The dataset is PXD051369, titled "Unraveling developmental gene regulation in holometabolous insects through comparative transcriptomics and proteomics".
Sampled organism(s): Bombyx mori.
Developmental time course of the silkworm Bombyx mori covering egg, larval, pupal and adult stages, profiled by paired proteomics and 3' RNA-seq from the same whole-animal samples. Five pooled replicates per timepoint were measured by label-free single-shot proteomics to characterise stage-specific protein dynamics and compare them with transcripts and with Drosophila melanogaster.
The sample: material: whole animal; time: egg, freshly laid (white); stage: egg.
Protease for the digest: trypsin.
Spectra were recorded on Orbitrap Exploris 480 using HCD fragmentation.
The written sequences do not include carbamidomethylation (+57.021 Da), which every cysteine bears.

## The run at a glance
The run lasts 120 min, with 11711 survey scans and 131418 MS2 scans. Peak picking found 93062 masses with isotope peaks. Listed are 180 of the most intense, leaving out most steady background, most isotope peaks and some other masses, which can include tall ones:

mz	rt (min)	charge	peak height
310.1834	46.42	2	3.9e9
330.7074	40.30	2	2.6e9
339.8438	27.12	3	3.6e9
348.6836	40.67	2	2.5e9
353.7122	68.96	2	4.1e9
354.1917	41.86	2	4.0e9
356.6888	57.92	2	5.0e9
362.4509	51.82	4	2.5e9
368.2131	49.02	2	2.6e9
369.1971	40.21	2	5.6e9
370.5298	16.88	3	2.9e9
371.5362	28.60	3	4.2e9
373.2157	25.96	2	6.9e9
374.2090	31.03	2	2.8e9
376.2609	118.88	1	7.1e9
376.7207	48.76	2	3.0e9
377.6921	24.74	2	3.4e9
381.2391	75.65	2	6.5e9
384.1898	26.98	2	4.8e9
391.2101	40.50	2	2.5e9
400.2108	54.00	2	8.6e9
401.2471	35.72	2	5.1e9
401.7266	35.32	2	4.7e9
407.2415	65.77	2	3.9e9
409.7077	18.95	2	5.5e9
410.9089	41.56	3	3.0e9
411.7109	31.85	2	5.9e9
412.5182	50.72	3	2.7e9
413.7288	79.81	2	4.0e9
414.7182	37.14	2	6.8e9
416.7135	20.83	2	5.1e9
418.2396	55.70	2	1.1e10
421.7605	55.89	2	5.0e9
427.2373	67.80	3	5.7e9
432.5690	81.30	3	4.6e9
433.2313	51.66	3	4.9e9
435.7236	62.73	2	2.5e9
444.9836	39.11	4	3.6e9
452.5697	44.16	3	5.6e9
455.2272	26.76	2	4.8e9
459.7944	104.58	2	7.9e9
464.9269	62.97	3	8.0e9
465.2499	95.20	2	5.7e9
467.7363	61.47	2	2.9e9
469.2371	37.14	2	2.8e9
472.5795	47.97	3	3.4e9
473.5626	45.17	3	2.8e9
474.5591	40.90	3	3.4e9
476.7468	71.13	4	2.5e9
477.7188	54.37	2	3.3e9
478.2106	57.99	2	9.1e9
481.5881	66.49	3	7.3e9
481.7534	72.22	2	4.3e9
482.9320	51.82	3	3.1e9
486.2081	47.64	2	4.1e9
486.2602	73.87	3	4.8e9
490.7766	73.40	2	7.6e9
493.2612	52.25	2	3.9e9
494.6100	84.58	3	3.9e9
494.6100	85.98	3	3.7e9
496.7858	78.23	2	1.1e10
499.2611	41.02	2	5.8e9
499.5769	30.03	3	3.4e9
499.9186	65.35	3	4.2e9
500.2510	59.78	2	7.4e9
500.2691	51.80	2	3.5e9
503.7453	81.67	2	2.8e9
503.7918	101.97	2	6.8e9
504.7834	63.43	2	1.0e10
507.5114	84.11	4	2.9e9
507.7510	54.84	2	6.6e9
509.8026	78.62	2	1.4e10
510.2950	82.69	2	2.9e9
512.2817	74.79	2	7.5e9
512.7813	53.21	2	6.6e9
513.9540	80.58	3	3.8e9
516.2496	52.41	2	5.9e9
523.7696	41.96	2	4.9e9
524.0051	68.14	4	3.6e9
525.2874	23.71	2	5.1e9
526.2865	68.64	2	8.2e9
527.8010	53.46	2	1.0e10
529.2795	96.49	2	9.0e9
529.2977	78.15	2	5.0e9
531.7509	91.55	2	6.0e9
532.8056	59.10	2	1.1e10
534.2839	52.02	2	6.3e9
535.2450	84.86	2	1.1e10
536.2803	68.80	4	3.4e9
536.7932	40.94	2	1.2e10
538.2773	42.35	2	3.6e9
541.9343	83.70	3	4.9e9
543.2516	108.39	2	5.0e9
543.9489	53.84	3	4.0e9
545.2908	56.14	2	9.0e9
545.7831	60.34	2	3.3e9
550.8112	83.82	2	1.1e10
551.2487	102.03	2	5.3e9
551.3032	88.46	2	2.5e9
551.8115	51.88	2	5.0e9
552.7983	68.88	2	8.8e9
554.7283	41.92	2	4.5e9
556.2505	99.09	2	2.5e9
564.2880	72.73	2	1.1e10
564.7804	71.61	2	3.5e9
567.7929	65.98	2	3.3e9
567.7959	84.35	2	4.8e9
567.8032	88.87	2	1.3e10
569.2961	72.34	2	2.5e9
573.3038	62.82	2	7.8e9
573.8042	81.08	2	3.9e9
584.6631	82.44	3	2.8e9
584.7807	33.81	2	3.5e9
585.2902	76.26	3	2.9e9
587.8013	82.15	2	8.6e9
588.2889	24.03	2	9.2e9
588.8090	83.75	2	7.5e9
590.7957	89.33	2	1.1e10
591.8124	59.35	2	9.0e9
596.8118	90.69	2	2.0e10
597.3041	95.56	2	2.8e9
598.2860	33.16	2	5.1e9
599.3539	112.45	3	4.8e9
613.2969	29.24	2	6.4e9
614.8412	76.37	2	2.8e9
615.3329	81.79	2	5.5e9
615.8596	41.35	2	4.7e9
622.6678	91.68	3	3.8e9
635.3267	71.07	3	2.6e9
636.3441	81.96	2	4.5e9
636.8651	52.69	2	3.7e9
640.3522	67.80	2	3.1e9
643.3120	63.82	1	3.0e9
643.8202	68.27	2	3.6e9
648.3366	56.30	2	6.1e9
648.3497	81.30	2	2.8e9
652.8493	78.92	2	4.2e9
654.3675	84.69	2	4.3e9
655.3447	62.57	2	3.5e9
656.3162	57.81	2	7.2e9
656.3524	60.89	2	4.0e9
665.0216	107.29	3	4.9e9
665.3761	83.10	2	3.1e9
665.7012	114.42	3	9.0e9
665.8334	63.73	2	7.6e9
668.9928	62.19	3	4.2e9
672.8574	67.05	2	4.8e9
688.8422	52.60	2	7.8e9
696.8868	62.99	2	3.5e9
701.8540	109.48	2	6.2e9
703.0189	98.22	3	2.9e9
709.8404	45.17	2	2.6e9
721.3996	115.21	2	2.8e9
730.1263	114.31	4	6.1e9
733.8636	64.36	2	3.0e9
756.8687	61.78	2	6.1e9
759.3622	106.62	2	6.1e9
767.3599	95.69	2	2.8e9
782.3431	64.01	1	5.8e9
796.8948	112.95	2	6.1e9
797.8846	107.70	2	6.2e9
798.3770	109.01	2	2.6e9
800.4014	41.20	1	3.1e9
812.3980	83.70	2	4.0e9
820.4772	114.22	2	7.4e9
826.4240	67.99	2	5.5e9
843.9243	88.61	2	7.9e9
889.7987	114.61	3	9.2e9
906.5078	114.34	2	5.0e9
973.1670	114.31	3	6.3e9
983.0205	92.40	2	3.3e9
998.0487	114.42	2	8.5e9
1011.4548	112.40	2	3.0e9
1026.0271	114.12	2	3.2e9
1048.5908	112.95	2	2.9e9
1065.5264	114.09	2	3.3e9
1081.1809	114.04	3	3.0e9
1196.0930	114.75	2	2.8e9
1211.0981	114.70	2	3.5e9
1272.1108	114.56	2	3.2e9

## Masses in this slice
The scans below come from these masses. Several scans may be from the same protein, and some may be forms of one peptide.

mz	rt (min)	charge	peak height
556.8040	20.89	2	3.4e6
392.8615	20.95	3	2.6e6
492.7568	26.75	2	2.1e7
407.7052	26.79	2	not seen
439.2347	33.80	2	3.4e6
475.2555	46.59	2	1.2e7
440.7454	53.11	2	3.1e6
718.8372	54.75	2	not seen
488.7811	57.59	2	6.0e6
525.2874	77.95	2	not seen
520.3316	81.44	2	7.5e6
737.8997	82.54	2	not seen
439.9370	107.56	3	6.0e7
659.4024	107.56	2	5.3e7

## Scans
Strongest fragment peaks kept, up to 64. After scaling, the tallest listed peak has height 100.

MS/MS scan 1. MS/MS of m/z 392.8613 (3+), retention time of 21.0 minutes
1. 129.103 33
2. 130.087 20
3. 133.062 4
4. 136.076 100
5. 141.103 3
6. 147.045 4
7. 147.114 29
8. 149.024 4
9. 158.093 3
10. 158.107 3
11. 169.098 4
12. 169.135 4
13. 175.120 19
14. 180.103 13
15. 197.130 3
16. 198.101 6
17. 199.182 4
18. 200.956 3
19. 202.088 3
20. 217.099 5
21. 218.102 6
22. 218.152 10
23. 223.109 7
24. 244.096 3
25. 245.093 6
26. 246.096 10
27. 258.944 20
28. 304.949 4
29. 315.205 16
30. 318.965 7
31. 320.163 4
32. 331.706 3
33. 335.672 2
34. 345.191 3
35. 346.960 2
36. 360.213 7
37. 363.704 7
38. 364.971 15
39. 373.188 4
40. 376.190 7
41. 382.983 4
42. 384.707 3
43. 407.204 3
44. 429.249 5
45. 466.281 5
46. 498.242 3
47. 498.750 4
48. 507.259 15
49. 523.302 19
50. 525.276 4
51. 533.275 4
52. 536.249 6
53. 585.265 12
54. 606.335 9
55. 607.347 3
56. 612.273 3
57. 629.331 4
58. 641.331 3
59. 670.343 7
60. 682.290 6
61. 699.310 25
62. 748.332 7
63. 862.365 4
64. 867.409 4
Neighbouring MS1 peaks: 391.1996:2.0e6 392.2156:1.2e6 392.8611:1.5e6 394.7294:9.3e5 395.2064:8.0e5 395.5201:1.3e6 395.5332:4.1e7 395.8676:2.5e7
Peak labels: [(129.10, "y1-H2O"), (130.09, "y1-NH3"), (136.08, "imm Y"), (141.10, "int(PA-CO)"), (147.11, "y1"), (158.11, "y3++"), (169.10, "int(PA)"), (218.15, "y2"), (223.11, "a2"), (315.21, "y3"), (373.19, "int(SRE)"), (407.20, "b3"), (429.25, "y4"), (498.75, "y9-NH3++"), (507.26, "y9++"), (536.25, "b4"), (641.33, "y6"), (748.33, "b6")]
Peptide candidates:
* YSREPDNPAK (0.99)
Protein: Large ribosomal subunit protein uL22 (RpL17, Q5UAS2)

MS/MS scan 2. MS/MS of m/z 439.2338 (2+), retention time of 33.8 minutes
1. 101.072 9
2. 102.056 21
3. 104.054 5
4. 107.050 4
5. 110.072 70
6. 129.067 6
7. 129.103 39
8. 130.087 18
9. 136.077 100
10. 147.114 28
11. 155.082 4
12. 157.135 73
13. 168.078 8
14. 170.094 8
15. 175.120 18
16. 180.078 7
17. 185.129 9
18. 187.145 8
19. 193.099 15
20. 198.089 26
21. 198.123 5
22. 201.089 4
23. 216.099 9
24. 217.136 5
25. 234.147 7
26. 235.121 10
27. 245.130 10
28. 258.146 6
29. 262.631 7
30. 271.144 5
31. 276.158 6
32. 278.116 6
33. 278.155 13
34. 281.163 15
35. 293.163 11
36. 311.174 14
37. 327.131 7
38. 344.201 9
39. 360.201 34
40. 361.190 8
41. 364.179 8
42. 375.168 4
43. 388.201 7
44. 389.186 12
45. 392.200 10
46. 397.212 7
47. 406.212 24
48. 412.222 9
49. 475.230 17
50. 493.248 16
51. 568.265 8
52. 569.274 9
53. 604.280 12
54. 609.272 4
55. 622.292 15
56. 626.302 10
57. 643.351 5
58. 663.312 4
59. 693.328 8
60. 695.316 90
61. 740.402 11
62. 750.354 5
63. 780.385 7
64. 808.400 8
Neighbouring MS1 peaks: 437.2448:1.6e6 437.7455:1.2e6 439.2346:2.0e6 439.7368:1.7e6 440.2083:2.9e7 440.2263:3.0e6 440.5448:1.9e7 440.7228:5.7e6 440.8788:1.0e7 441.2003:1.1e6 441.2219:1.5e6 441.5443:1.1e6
Peak labels: [(110.07, "imm H"), (129.10, "y1-H2O"), (130.09, "y1-NH3"), (136.08, "imm Y"), (147.11, "y1"), (234.15, "y2"), (235.12, "b2"), (344.20, "int(PFV)"), (364.18, "b3-H2O"), (397.21, "y3"), (643.35, "y5"), (740.40, "y6")]
Peptide candidates:
* HPFVYSK (0.99)
Protein: Carbohydrate kinase PfkB domain-containing protein (A0A8R2C701)
Likely co-fragmented peptide: KYNYGAETNMK (3+), giving y2 278.16, y3 392.20, b3 406.21, y4 493.25, b4 569.27, y5 622.29, b5 626.30, y6 693.33, y7 750.35

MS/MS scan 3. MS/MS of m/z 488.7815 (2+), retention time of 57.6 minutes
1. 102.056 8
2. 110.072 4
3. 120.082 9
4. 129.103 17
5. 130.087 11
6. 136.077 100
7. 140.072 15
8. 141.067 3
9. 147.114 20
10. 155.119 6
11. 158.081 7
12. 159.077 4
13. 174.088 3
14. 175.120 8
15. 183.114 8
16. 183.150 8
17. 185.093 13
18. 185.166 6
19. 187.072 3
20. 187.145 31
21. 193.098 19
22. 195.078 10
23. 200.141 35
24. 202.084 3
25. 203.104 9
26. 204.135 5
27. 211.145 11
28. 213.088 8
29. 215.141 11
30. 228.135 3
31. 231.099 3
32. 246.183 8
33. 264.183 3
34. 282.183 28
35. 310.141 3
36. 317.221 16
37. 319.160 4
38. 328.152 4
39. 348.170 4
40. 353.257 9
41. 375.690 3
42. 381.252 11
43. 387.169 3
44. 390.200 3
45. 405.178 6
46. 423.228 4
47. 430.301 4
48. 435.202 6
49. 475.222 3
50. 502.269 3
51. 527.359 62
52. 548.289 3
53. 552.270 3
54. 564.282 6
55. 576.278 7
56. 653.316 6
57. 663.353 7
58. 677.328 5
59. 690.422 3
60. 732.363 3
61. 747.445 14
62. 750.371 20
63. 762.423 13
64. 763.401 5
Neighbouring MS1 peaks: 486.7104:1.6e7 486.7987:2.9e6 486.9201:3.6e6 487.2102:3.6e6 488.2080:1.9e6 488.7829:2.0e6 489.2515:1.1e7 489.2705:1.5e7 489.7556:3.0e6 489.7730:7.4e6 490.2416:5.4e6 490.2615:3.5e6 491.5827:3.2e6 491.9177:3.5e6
Peak labels: [(129.10, "y1-H2O"), (130.09, "y1-NH3"), (147.11, "y1"), (187.15, "a2"), (215.14, "b2"), (317.22, "y3"), (564.28, "y5"), (663.35, "y6"), (762.42, "y7")]
Peptide candidates:
* TLVVCSGIK (0.99)
Protein: Carbohydrate kinase PfkB domain-containing protein (A0A8R2C701)

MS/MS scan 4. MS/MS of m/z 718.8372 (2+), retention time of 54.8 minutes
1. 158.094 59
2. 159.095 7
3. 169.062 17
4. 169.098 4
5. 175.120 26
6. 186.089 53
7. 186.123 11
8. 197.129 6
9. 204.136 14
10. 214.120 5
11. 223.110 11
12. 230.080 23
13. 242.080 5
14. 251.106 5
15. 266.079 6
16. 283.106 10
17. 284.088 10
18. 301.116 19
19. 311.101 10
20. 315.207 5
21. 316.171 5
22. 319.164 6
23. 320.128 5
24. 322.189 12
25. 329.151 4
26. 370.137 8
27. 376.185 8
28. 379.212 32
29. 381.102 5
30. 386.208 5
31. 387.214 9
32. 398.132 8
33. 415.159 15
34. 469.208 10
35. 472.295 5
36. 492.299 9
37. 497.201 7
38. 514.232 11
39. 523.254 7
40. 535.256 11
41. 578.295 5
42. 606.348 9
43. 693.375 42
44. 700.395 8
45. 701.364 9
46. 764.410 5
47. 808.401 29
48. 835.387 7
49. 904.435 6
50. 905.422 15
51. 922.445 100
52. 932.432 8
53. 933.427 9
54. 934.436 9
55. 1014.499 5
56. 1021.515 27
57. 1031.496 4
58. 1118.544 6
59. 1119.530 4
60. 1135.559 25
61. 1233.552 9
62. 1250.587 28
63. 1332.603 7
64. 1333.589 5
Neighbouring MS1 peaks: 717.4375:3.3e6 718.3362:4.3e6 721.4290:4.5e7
Peak labels: [(158.09, "a2"), (159.10, "a2 iso1"), (169.06, "b2-NH3"), (175.12, "y1"), (186.09, "b2"), (214.12, "int(NV)"), (230.08, "int(DN)"), (283.11, "b3-H2O"), (284.09, "b3-NH3"), (301.12, "b3"), (322.19, "y2"), (329.15, "int(DNV)"), (379.21, "y3"), (398.13, "b4-NH3"), (415.16, "b4"), (492.30, "y4"), (497.20, "b5-NH3"), (514.23, "b5"), (693.38, "y6"), (808.40, "y7"), (904.44, "y8-H2O"), (905.42, "y8-NH3"), (922.45, "y8"), (1021.52, "y9"), (1135.56, "y10"), (1233.55, "y11-NH3"), (1250.59, "y11")]
Peptide candidates:
* NADNVNDSNIGFR at M+1 (0.99)
Protein: Carbohydrate kinase PfkB domain-containing protein (A0A8R2C701)

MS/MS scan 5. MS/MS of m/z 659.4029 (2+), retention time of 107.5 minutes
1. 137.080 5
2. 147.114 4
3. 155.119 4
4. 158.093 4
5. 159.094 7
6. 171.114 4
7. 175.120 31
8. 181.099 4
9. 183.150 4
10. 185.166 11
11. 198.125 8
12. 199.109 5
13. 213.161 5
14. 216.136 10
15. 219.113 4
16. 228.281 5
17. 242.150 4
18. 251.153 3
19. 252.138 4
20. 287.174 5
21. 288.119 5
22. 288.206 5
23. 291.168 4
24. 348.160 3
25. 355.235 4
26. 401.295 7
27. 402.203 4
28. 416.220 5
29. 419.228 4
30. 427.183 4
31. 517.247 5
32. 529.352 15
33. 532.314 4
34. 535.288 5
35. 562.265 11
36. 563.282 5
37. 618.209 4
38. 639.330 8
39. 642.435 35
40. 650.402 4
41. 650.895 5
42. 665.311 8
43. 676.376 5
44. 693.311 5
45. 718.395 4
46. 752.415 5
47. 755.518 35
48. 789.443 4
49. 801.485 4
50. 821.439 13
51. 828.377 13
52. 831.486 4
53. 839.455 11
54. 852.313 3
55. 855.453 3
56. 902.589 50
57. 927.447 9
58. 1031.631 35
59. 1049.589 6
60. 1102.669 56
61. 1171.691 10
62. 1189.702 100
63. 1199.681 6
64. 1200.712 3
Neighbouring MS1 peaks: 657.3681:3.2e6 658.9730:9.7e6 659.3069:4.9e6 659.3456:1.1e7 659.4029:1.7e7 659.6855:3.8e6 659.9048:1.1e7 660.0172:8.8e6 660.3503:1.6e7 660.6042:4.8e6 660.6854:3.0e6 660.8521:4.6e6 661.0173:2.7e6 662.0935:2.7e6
Peak labels: [(158.09, "y1-NH3"), (175.12, "y1"), (198.13, "b2-H2O"), (199.11, "b2-NH3"), (216.14, "b2"), (242.15, "int(LQ)"), (287.17, "b3"), (288.12, "int(SAE)"), (288.21, "y2"), (348.16, "int(AEF)"), (355.24, "int(LLQ)"), (401.30, "y3"), (416.22, "b4"), (529.35, "y4"), (535.29, "a5"), (563.28, "b5"), (642.44, "y5"), (650.40, "precursor-H2O++"), (650.90, "precursor-NH3++"), (676.38, "b6"), (755.52, "y6"), (902.59, "y7"), (1031.63, "y8"), (1102.67, "y9"), (1171.69, "y10-H2O"), (1189.70, "y10")]
Peptide candidates:
* KSAEFLLQLLR (0.99)
Protein: Large ribosomal subunit protein uL22 (RpL17, Q5UAS2)

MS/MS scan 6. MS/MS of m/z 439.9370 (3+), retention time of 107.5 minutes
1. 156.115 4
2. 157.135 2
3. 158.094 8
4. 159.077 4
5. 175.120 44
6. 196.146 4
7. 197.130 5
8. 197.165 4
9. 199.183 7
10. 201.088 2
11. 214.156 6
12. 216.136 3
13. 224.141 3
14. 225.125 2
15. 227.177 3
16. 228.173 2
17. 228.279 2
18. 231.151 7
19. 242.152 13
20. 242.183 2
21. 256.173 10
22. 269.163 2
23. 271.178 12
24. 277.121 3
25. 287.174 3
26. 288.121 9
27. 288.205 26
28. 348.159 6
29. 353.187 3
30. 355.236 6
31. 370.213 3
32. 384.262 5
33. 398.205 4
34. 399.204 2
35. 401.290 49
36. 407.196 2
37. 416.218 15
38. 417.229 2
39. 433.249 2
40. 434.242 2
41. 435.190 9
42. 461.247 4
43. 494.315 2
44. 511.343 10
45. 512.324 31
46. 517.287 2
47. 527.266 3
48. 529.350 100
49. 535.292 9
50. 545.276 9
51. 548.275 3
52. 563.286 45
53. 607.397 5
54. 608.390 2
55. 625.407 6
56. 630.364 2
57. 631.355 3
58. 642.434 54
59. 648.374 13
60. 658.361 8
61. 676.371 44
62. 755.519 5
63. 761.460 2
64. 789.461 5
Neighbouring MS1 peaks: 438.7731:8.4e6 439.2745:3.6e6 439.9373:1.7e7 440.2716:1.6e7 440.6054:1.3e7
The same neutral mass as scan 5, at another charge and at about the same time. Recurring here: that scan's b5, b6, y1, y2, y3, y4, y5 and y6.
Peak labels: [(158.09, "y1-NH3"), (159.08, "int(SA)"), (175.12, "y1"), (199.18, "int(LL-CO)"), (201.09, "int(AE)"), (214.16, "int(LQ-CO)"), (216.14, "b2"), (227.18, "int(LL)"), (242.15, "int(LQ)"), (269.16, "b3-H2O"), (271.18, "y2-NH3"), (277.12, "int(EF)"), (287.17, "b3"), (288.12, "int(SAE)"), (288.21, "y2"), (348.16, "int(AEF)"), (355.24, "int(LLQ)"), (384.26, "y3-NH3"), (398.21, "b4-H2O"), (401.29, "y3"), (416.22, "b4"), (435.19, "int(SAEF)"), (511.34, "y4-H2O"), (512.32, "y4-NH3"), (529.35, "y4"), (535.29, "a5"), (545.28, "b5-H2O"), (563.29, "b5"), (625.41, "y5-NH3"), (642.43, "y5"), (648.37, "a6"), (658.36, "b6-H2O"), (676.37, "b6"), (755.52, "y6"), (761.46, "a7"), (789.46, "b7")]
Peptide candidates:
* KSAEFLLQLLR (0.99)
Protein: Large ribosomal subunit protein uL22 (RpL17, Q5UAS2)

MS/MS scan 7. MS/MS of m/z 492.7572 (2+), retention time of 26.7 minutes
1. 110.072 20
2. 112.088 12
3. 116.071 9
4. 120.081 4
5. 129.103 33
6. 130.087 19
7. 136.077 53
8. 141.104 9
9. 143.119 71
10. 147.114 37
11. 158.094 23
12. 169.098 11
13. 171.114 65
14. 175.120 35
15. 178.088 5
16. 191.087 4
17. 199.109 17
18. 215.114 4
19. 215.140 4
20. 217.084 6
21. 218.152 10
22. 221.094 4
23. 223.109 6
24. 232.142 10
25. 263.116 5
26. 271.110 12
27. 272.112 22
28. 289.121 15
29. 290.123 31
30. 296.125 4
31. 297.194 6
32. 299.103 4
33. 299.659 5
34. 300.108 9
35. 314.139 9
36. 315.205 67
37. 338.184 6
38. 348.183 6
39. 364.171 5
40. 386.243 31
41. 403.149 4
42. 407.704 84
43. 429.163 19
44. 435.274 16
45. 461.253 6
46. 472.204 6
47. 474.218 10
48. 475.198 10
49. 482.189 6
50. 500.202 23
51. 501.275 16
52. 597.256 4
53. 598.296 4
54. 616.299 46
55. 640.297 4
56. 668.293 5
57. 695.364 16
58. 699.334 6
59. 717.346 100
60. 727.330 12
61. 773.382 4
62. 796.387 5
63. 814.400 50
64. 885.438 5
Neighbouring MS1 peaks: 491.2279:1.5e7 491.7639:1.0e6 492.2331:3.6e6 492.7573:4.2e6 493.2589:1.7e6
Peak labels: [(129.10, "y1-H2O"), (130.09, "y1-NH3"), (141.10, "int(AP-CO)"), (143.12, "a2"), (147.11, "y1"), (169.10, "int(AP)"), (171.11, "b2"), (199.11, "int(PT)"), (217.08, "int(TD)"), (218.15, "y2"), (296.13, "int(PTD-H2O)"), (297.19, "y3-H2O"), (314.14, "int(PTD)"), (315.21, "y3"), (386.24, "y4"), (403.15, "int(TDDA)"), (407.70, "y8++"), (429.16, "int(PTDD)"), (500.20, "int(PTDDA)"), (501.28, "y5"), (597.26, "int(PTDDAP)"), (616.30, "y6"), (699.33, "y7-H2O"), (717.35, "y7"), (796.39, "y8-H2O"), (814.40, "y8"), (885.44, "y9")]
Peptide candidates:
* VAPTDDAPAK (0.99)
Protein: Large ribosomal subunit protein uL22 (RpL17, Q5UAS2)

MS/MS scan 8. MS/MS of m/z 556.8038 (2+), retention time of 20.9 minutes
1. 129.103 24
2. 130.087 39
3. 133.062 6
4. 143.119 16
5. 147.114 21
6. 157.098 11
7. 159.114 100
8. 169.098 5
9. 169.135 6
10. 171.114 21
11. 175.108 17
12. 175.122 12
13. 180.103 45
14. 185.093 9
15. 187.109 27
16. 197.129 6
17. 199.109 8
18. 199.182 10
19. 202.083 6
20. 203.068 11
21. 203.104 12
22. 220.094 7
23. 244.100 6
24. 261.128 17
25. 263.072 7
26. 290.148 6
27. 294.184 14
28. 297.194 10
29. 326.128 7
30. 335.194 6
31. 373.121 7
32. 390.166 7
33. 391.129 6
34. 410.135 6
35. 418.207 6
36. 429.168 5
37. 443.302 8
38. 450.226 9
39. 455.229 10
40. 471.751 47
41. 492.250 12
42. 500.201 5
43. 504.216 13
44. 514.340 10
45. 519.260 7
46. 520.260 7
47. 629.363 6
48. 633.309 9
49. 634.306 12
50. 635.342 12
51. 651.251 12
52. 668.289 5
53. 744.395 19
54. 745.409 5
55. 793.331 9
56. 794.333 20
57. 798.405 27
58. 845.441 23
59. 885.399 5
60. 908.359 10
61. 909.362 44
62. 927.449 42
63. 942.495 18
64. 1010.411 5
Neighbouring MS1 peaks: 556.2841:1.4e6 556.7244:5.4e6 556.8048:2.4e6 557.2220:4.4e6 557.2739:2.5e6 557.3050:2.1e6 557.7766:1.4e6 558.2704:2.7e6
Compared with scan 7, the neutral mass is about 128.09 Da heavier. Shared peaks include that scan's b2 and y1. Moved by the same mass: scan 7's y3 to 443.30 (y4 here), y4 to 514.34 (y5 here), y5 to 629.36 (y6 here), y6 to 744.40 (y7 here), y7 to 845.44 (y8 here).
Peak labels: [(129.10, "y1-H2O"), (130.09, "y1-NH3"), (143.12, "a2"), (147.11, "y1"), (171.11, "b2"), (297.19, "int(PAK)"), (443.30, "y4"), (471.75, "y9++"), (500.20, "int(PTDDA)"), (514.34, "y5"), (629.36, "y6"), (744.40, "y7"), (845.44, "y8"), (942.50, "y9")]
Peptide candidates:
* VAPTDDAPAKK (0.99)
Protein: Large ribosomal subunit protein uL22 (RpL17, Q5UAS2)

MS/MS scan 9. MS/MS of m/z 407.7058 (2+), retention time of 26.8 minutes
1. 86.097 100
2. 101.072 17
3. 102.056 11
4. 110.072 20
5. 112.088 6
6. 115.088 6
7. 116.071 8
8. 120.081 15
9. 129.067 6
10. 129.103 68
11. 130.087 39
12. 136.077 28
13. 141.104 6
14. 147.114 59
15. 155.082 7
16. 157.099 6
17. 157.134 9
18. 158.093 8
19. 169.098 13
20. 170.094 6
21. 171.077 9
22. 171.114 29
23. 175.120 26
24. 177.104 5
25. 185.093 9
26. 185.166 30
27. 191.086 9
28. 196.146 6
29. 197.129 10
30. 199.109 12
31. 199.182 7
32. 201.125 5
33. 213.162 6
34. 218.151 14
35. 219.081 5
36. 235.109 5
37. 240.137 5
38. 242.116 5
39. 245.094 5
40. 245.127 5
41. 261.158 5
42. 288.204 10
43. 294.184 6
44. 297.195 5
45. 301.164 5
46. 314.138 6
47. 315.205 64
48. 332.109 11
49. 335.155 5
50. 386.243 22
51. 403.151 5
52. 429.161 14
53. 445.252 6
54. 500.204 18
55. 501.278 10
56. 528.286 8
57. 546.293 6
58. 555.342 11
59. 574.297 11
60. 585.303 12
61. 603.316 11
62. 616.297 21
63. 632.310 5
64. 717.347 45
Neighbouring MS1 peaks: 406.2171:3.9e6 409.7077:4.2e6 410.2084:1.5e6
Relative to scan 7, this peptide measures about 170.10 Da lighter. The peaks in common include that scan's y1, y2, y3, y4, y6 and y7.
Peak labels: [(129.10, "y1-H2O"), (130.09, "y1-NH3"), (147.11, "y1"), (171.11, "a2"), (199.11, "b2"), (201.13, "y2-NH3"), (218.15, "y2"), (240.14, "int(APA)"), (297.20, "y3-H2O"), (314.14, "b3"), (315.21, "y3"), (332.11, "int(TDD)"), (386.24, "y4"), (403.15, "int(TDDA)"), (429.16, "b4"), (500.20, "b5"), (616.30, "y6"), (717.35, "y7")]
Peptide candidates:
* PTDDAPAK (0.90)
Protein: Large ribosomal subunit protein uL22 (RpL17, Q5UAS2)

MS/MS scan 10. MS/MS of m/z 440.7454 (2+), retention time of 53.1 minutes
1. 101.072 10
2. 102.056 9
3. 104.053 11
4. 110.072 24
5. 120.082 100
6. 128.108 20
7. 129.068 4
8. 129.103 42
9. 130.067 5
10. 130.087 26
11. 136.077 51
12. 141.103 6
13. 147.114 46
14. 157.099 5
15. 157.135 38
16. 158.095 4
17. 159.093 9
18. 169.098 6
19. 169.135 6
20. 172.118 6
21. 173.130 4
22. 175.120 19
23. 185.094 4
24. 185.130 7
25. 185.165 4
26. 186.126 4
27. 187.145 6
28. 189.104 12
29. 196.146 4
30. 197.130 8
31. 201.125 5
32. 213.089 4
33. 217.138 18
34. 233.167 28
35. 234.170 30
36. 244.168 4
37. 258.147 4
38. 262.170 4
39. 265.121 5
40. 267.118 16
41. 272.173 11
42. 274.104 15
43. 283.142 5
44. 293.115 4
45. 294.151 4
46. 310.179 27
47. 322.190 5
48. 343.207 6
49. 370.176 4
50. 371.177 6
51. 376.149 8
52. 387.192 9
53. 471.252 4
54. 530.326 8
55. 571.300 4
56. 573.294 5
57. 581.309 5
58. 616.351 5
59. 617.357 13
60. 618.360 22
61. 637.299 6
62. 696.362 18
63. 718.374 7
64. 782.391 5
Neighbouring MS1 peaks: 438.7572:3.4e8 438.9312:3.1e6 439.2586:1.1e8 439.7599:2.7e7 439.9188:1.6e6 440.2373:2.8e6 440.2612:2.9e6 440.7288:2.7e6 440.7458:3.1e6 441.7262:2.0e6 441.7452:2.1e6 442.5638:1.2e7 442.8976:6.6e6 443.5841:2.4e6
Peak labels: [(129.10, "y1-H2O"), (130.09, "y1-NH3"), (136.08, "imm Y"), (147.11, "y1"), (157.14, "a2"), (185.13, "b2"), (244.17, "a3"), (274.10, "int(SDA)"), (310.18, "y2"), (387.19, "b4"), (696.36, "y6")]
Peptide candidates:
* ALSDAIYK (0.95)
Protein: beta-glucosidase (A0A8R1WFE2)

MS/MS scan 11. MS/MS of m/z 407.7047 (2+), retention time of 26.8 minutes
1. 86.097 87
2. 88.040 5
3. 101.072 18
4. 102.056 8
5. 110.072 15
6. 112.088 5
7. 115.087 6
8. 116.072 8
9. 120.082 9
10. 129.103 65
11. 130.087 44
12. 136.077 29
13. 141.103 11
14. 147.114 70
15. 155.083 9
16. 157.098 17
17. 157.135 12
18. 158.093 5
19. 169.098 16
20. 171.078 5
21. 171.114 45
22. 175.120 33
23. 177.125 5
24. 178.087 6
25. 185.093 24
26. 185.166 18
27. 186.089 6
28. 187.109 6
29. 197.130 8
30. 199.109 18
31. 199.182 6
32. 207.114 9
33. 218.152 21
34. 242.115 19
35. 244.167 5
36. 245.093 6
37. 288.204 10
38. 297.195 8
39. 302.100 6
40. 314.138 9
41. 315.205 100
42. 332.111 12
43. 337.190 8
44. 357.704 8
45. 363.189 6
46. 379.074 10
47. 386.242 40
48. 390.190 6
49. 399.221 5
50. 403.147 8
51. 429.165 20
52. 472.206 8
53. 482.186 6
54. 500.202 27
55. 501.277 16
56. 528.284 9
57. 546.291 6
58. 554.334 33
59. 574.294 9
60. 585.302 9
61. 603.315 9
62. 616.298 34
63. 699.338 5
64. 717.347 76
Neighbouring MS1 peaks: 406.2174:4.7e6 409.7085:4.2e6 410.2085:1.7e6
Same precursor as scan 9 and at about the same time. Recurring here: that scan's b4, b5, y1, y2, y3, y4, y6 and y7.
Peak labels: [(88.04, "imm D"), (129.10, "y1-H2O"), (130.09, "y1-NH3"), (141.10, "int(AP-CO)"), (147.11, "y1"), (169.10, "int(AP)"), (171.11, "a2"), (199.11, "b2"), (218.15, "y2"), (297.20, "y3-H2O"), (302.10, "int(DDA)"), (314.14, "b3"), (315.21, "y3"), (332.11, "int(TDD)"), (386.24, "y4"), (403.15, "int(TDDA)"), (429.17, "b4"), (472.21, "a5"), (482.19, "b5-H2O"), (500.20, "b5"), (616.30, "y6"), (699.34, "y7-H2O"), (717.35, "y7")]
Peptide candidates:
* PTDDAPAK (0.99)
Protein: Large ribosomal subunit protein uL22 (RpL17, Q5UAS2)

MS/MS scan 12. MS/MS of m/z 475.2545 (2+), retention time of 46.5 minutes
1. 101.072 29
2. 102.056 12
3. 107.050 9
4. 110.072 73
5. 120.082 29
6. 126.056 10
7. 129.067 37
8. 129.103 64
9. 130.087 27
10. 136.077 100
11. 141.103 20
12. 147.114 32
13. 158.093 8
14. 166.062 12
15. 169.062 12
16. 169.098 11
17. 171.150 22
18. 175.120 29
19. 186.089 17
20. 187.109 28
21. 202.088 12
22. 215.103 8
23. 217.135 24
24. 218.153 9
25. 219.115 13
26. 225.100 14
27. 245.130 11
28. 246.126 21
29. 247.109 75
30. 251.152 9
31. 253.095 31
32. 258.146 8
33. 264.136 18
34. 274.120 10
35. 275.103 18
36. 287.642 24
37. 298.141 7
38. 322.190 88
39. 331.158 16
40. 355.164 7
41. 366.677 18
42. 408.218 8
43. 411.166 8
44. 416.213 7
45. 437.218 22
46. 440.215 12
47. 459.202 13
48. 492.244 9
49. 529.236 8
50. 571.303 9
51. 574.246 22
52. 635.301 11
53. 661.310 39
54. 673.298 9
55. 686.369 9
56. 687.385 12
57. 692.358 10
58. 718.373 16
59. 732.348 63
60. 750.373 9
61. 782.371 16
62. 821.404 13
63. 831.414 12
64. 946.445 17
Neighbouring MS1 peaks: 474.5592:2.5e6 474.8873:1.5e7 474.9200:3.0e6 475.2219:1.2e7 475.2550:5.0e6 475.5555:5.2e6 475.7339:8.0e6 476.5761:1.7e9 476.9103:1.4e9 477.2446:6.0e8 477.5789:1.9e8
Peak labels: [(102.06, "imm E"), (120.08, "imm F"), (158.09, "y1-NH3"), (175.12, "y1"), (258.15, "b2"), (322.19, "y2"), (692.36, "y5"), (821.40, "y6")]
Peptide candidates:
* KECIPFR (0.90)
Protein: Large ribosomal subunit protein uL22 (RpL17, Q5UAS2)
Likely co-fragmented peptide: QYGQNVASHDFR (3+), giving y3 437.22, y5 661.31, y6 732.35, y7 831.41

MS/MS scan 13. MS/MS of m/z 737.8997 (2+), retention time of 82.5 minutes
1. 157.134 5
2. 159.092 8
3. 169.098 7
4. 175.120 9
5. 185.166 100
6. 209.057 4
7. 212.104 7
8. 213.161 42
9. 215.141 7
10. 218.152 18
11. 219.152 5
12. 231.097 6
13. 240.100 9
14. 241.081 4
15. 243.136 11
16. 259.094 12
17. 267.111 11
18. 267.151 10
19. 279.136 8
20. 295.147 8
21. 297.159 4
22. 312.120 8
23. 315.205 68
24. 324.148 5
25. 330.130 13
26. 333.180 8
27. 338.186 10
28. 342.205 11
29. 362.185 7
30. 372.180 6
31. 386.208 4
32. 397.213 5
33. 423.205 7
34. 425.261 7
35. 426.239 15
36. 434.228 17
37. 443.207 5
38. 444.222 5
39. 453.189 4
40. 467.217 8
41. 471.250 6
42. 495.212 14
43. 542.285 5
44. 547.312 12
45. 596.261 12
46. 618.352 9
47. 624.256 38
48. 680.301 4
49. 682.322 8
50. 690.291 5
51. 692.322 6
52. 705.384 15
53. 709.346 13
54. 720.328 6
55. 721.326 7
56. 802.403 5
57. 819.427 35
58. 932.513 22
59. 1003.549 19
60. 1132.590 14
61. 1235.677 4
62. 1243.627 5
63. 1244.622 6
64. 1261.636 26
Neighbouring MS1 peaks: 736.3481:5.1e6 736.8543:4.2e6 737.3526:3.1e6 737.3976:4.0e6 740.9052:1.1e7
Peak labels: [(185.17, "a2"), (213.16, "b2"), (215.14, "int(LT)"), (218.15, "y2"), (231.10, "int(EE-CO)"), (241.08, "int(EE-H2O)"), (243.14, "int(IE)"), (259.09, "int(EE)"), (312.12, "int(EEA-H2O)"), (330.13, "int(EEA)"), (333.18, "y3"), (342.21, "b3"), (372.18, "int(IEE)"), (386.21, "int(AINS)"), (434.23, "y4"), (471.25, "b4"), (542.29, "b5"), (547.31, "y5"), (618.35, "y6"), (705.38, "y7"), (802.40, "y8-NH3"), (819.43, "y8"), (932.51, "y9"), (1003.55, "y10"), (1132.59, "y11"), (1243.63, "y12-H2O"), (1244.62, "y12-H2O iso1"), (1261.64, "y12")]
Peptide candidates:
* VIEEAINSALTDAK at M+1 (0.99)
Protein: Carbohydrate kinase PfkB domain-containing protein (A0A8R2C701)

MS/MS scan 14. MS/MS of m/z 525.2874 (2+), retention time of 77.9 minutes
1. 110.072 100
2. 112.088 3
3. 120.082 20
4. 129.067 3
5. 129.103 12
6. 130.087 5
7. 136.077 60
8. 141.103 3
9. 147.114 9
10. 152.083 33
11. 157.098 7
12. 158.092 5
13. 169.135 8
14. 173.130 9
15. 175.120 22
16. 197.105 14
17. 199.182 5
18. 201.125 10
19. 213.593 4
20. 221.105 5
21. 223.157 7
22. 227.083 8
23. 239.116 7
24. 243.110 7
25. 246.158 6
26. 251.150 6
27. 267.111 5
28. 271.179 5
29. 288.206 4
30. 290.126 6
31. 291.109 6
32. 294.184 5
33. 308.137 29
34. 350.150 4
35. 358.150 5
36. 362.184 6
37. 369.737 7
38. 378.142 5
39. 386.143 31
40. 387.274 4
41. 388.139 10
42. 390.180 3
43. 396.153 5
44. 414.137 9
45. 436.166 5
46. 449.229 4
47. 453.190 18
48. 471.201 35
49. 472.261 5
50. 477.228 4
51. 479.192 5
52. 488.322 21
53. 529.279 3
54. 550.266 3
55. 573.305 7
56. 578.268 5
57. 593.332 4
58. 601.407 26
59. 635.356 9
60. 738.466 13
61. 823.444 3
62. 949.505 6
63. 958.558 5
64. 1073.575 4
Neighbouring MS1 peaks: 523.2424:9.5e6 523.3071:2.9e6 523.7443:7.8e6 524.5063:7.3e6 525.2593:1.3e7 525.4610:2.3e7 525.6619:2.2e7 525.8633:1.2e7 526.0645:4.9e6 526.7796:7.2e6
Peak labels: [(120.08, "imm F"), (129.10, "a2"), (130.09, "y1-NH3"), (147.11, "y1"), (157.10, "b2"), (294.18, "y2"), (593.33, "y5"), (949.51, "y9")]
Peptide candidates:
* VGADIAVEFK at M+1 (0.65)
Protein: Carbohydrate kinase PfkB domain-containing protein (A0A8R2C701), if the peptide is right

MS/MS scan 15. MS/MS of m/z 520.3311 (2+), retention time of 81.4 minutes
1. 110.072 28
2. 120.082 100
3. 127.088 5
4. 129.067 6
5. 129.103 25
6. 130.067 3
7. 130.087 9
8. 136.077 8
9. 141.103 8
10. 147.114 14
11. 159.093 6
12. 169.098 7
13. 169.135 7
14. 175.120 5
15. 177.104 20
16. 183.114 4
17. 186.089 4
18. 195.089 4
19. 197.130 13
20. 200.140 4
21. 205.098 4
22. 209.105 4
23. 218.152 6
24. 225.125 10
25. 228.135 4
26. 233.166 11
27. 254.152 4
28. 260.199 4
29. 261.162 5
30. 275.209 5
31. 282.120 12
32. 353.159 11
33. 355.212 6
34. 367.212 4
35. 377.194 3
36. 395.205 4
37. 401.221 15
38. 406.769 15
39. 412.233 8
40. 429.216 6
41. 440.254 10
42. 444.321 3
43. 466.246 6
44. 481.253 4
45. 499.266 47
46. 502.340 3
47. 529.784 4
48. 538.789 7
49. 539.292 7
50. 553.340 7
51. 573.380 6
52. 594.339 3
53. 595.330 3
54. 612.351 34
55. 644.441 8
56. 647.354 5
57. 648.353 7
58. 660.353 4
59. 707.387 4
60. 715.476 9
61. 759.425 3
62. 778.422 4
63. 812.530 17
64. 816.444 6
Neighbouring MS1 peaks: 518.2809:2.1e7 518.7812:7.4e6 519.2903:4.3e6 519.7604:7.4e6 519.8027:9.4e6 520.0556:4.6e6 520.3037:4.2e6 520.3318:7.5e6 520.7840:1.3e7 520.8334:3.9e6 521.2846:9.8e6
Peak labels: [(129.07, "b2"), (129.10, "y1-H2O"), (130.09, "y1-NH3"), (147.11, "y1"), (200.14, "a3"), (228.14, "b3"), (260.20, "y2"), (406.77, "y8++"), (444.32, "y4"), (644.44, "y6"), (715.48, "y7"), (812.53, "y8")]
Peptide candidates:
* GAVPATVAILK (0.90)
Protein: Carbohydrate kinase PfkB domain-containing protein (A0A8R2C701)

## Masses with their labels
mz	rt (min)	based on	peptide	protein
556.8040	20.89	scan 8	VAPTDDAPAKK	RpL17
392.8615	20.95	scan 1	YSREPDNPAK	RpL17
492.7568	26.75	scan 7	VAPTDDAPAK	RpL17
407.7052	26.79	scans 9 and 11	PTDDAPAK	RpL17
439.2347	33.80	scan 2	HPFVYSK	Carbohydrate kinase PfkB domain-containing protein (A0A8R2C701)
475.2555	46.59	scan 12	KECIPFR	RpL17
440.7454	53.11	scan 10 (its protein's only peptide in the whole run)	ALSDAIYK	beta-glucosidase (A0A8R1WFE2) (rests on one peptide)
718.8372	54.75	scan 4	NADNVNDSNIGFR at M+1	Carbohydrate kinase PfkB domain-containing protein (A0A8R2C701)
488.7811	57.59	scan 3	TLVVCSGIK	Carbohydrate kinase PfkB domain-containing protein (A0A8R2C701)
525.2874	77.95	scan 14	VGADIAVEFK at M+1 (uncertain)	Carbohydrate kinase PfkB domain-containing protein (A0A8R2C701), if the peptide is right
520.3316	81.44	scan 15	GAVPATVAILK	Carbohydrate kinase PfkB domain-containing protein (A0A8R2C701)
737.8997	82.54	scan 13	VIEEAINSALTDAK at M+1	Carbohydrate kinase PfkB domain-containing protein (A0A8R2C701)
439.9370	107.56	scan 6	KSAEFLLQLLR	RpL17
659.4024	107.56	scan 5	KSAEFLLQLLR	RpL17

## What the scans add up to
- Scans 1, 5, 6, 7, 8, 9, 11 and 12: 6 peptides of Large ribosomal subunit protein uL22 (RpL17, Q5UAS2). These scans cover residues 4-13, 55-61, 86-96 and 160-170 of its 187 residues.
- Scans 2, 3, 4, 13 and 15: 5 peptides of Carbohydrate kinase PfkB domain-containing protein (A0A8R2C701). These scans cover residues 79-85, 129-139, 227-235, 317-330 and 382-394 of its 754 residues. Scan 14 may belong here too.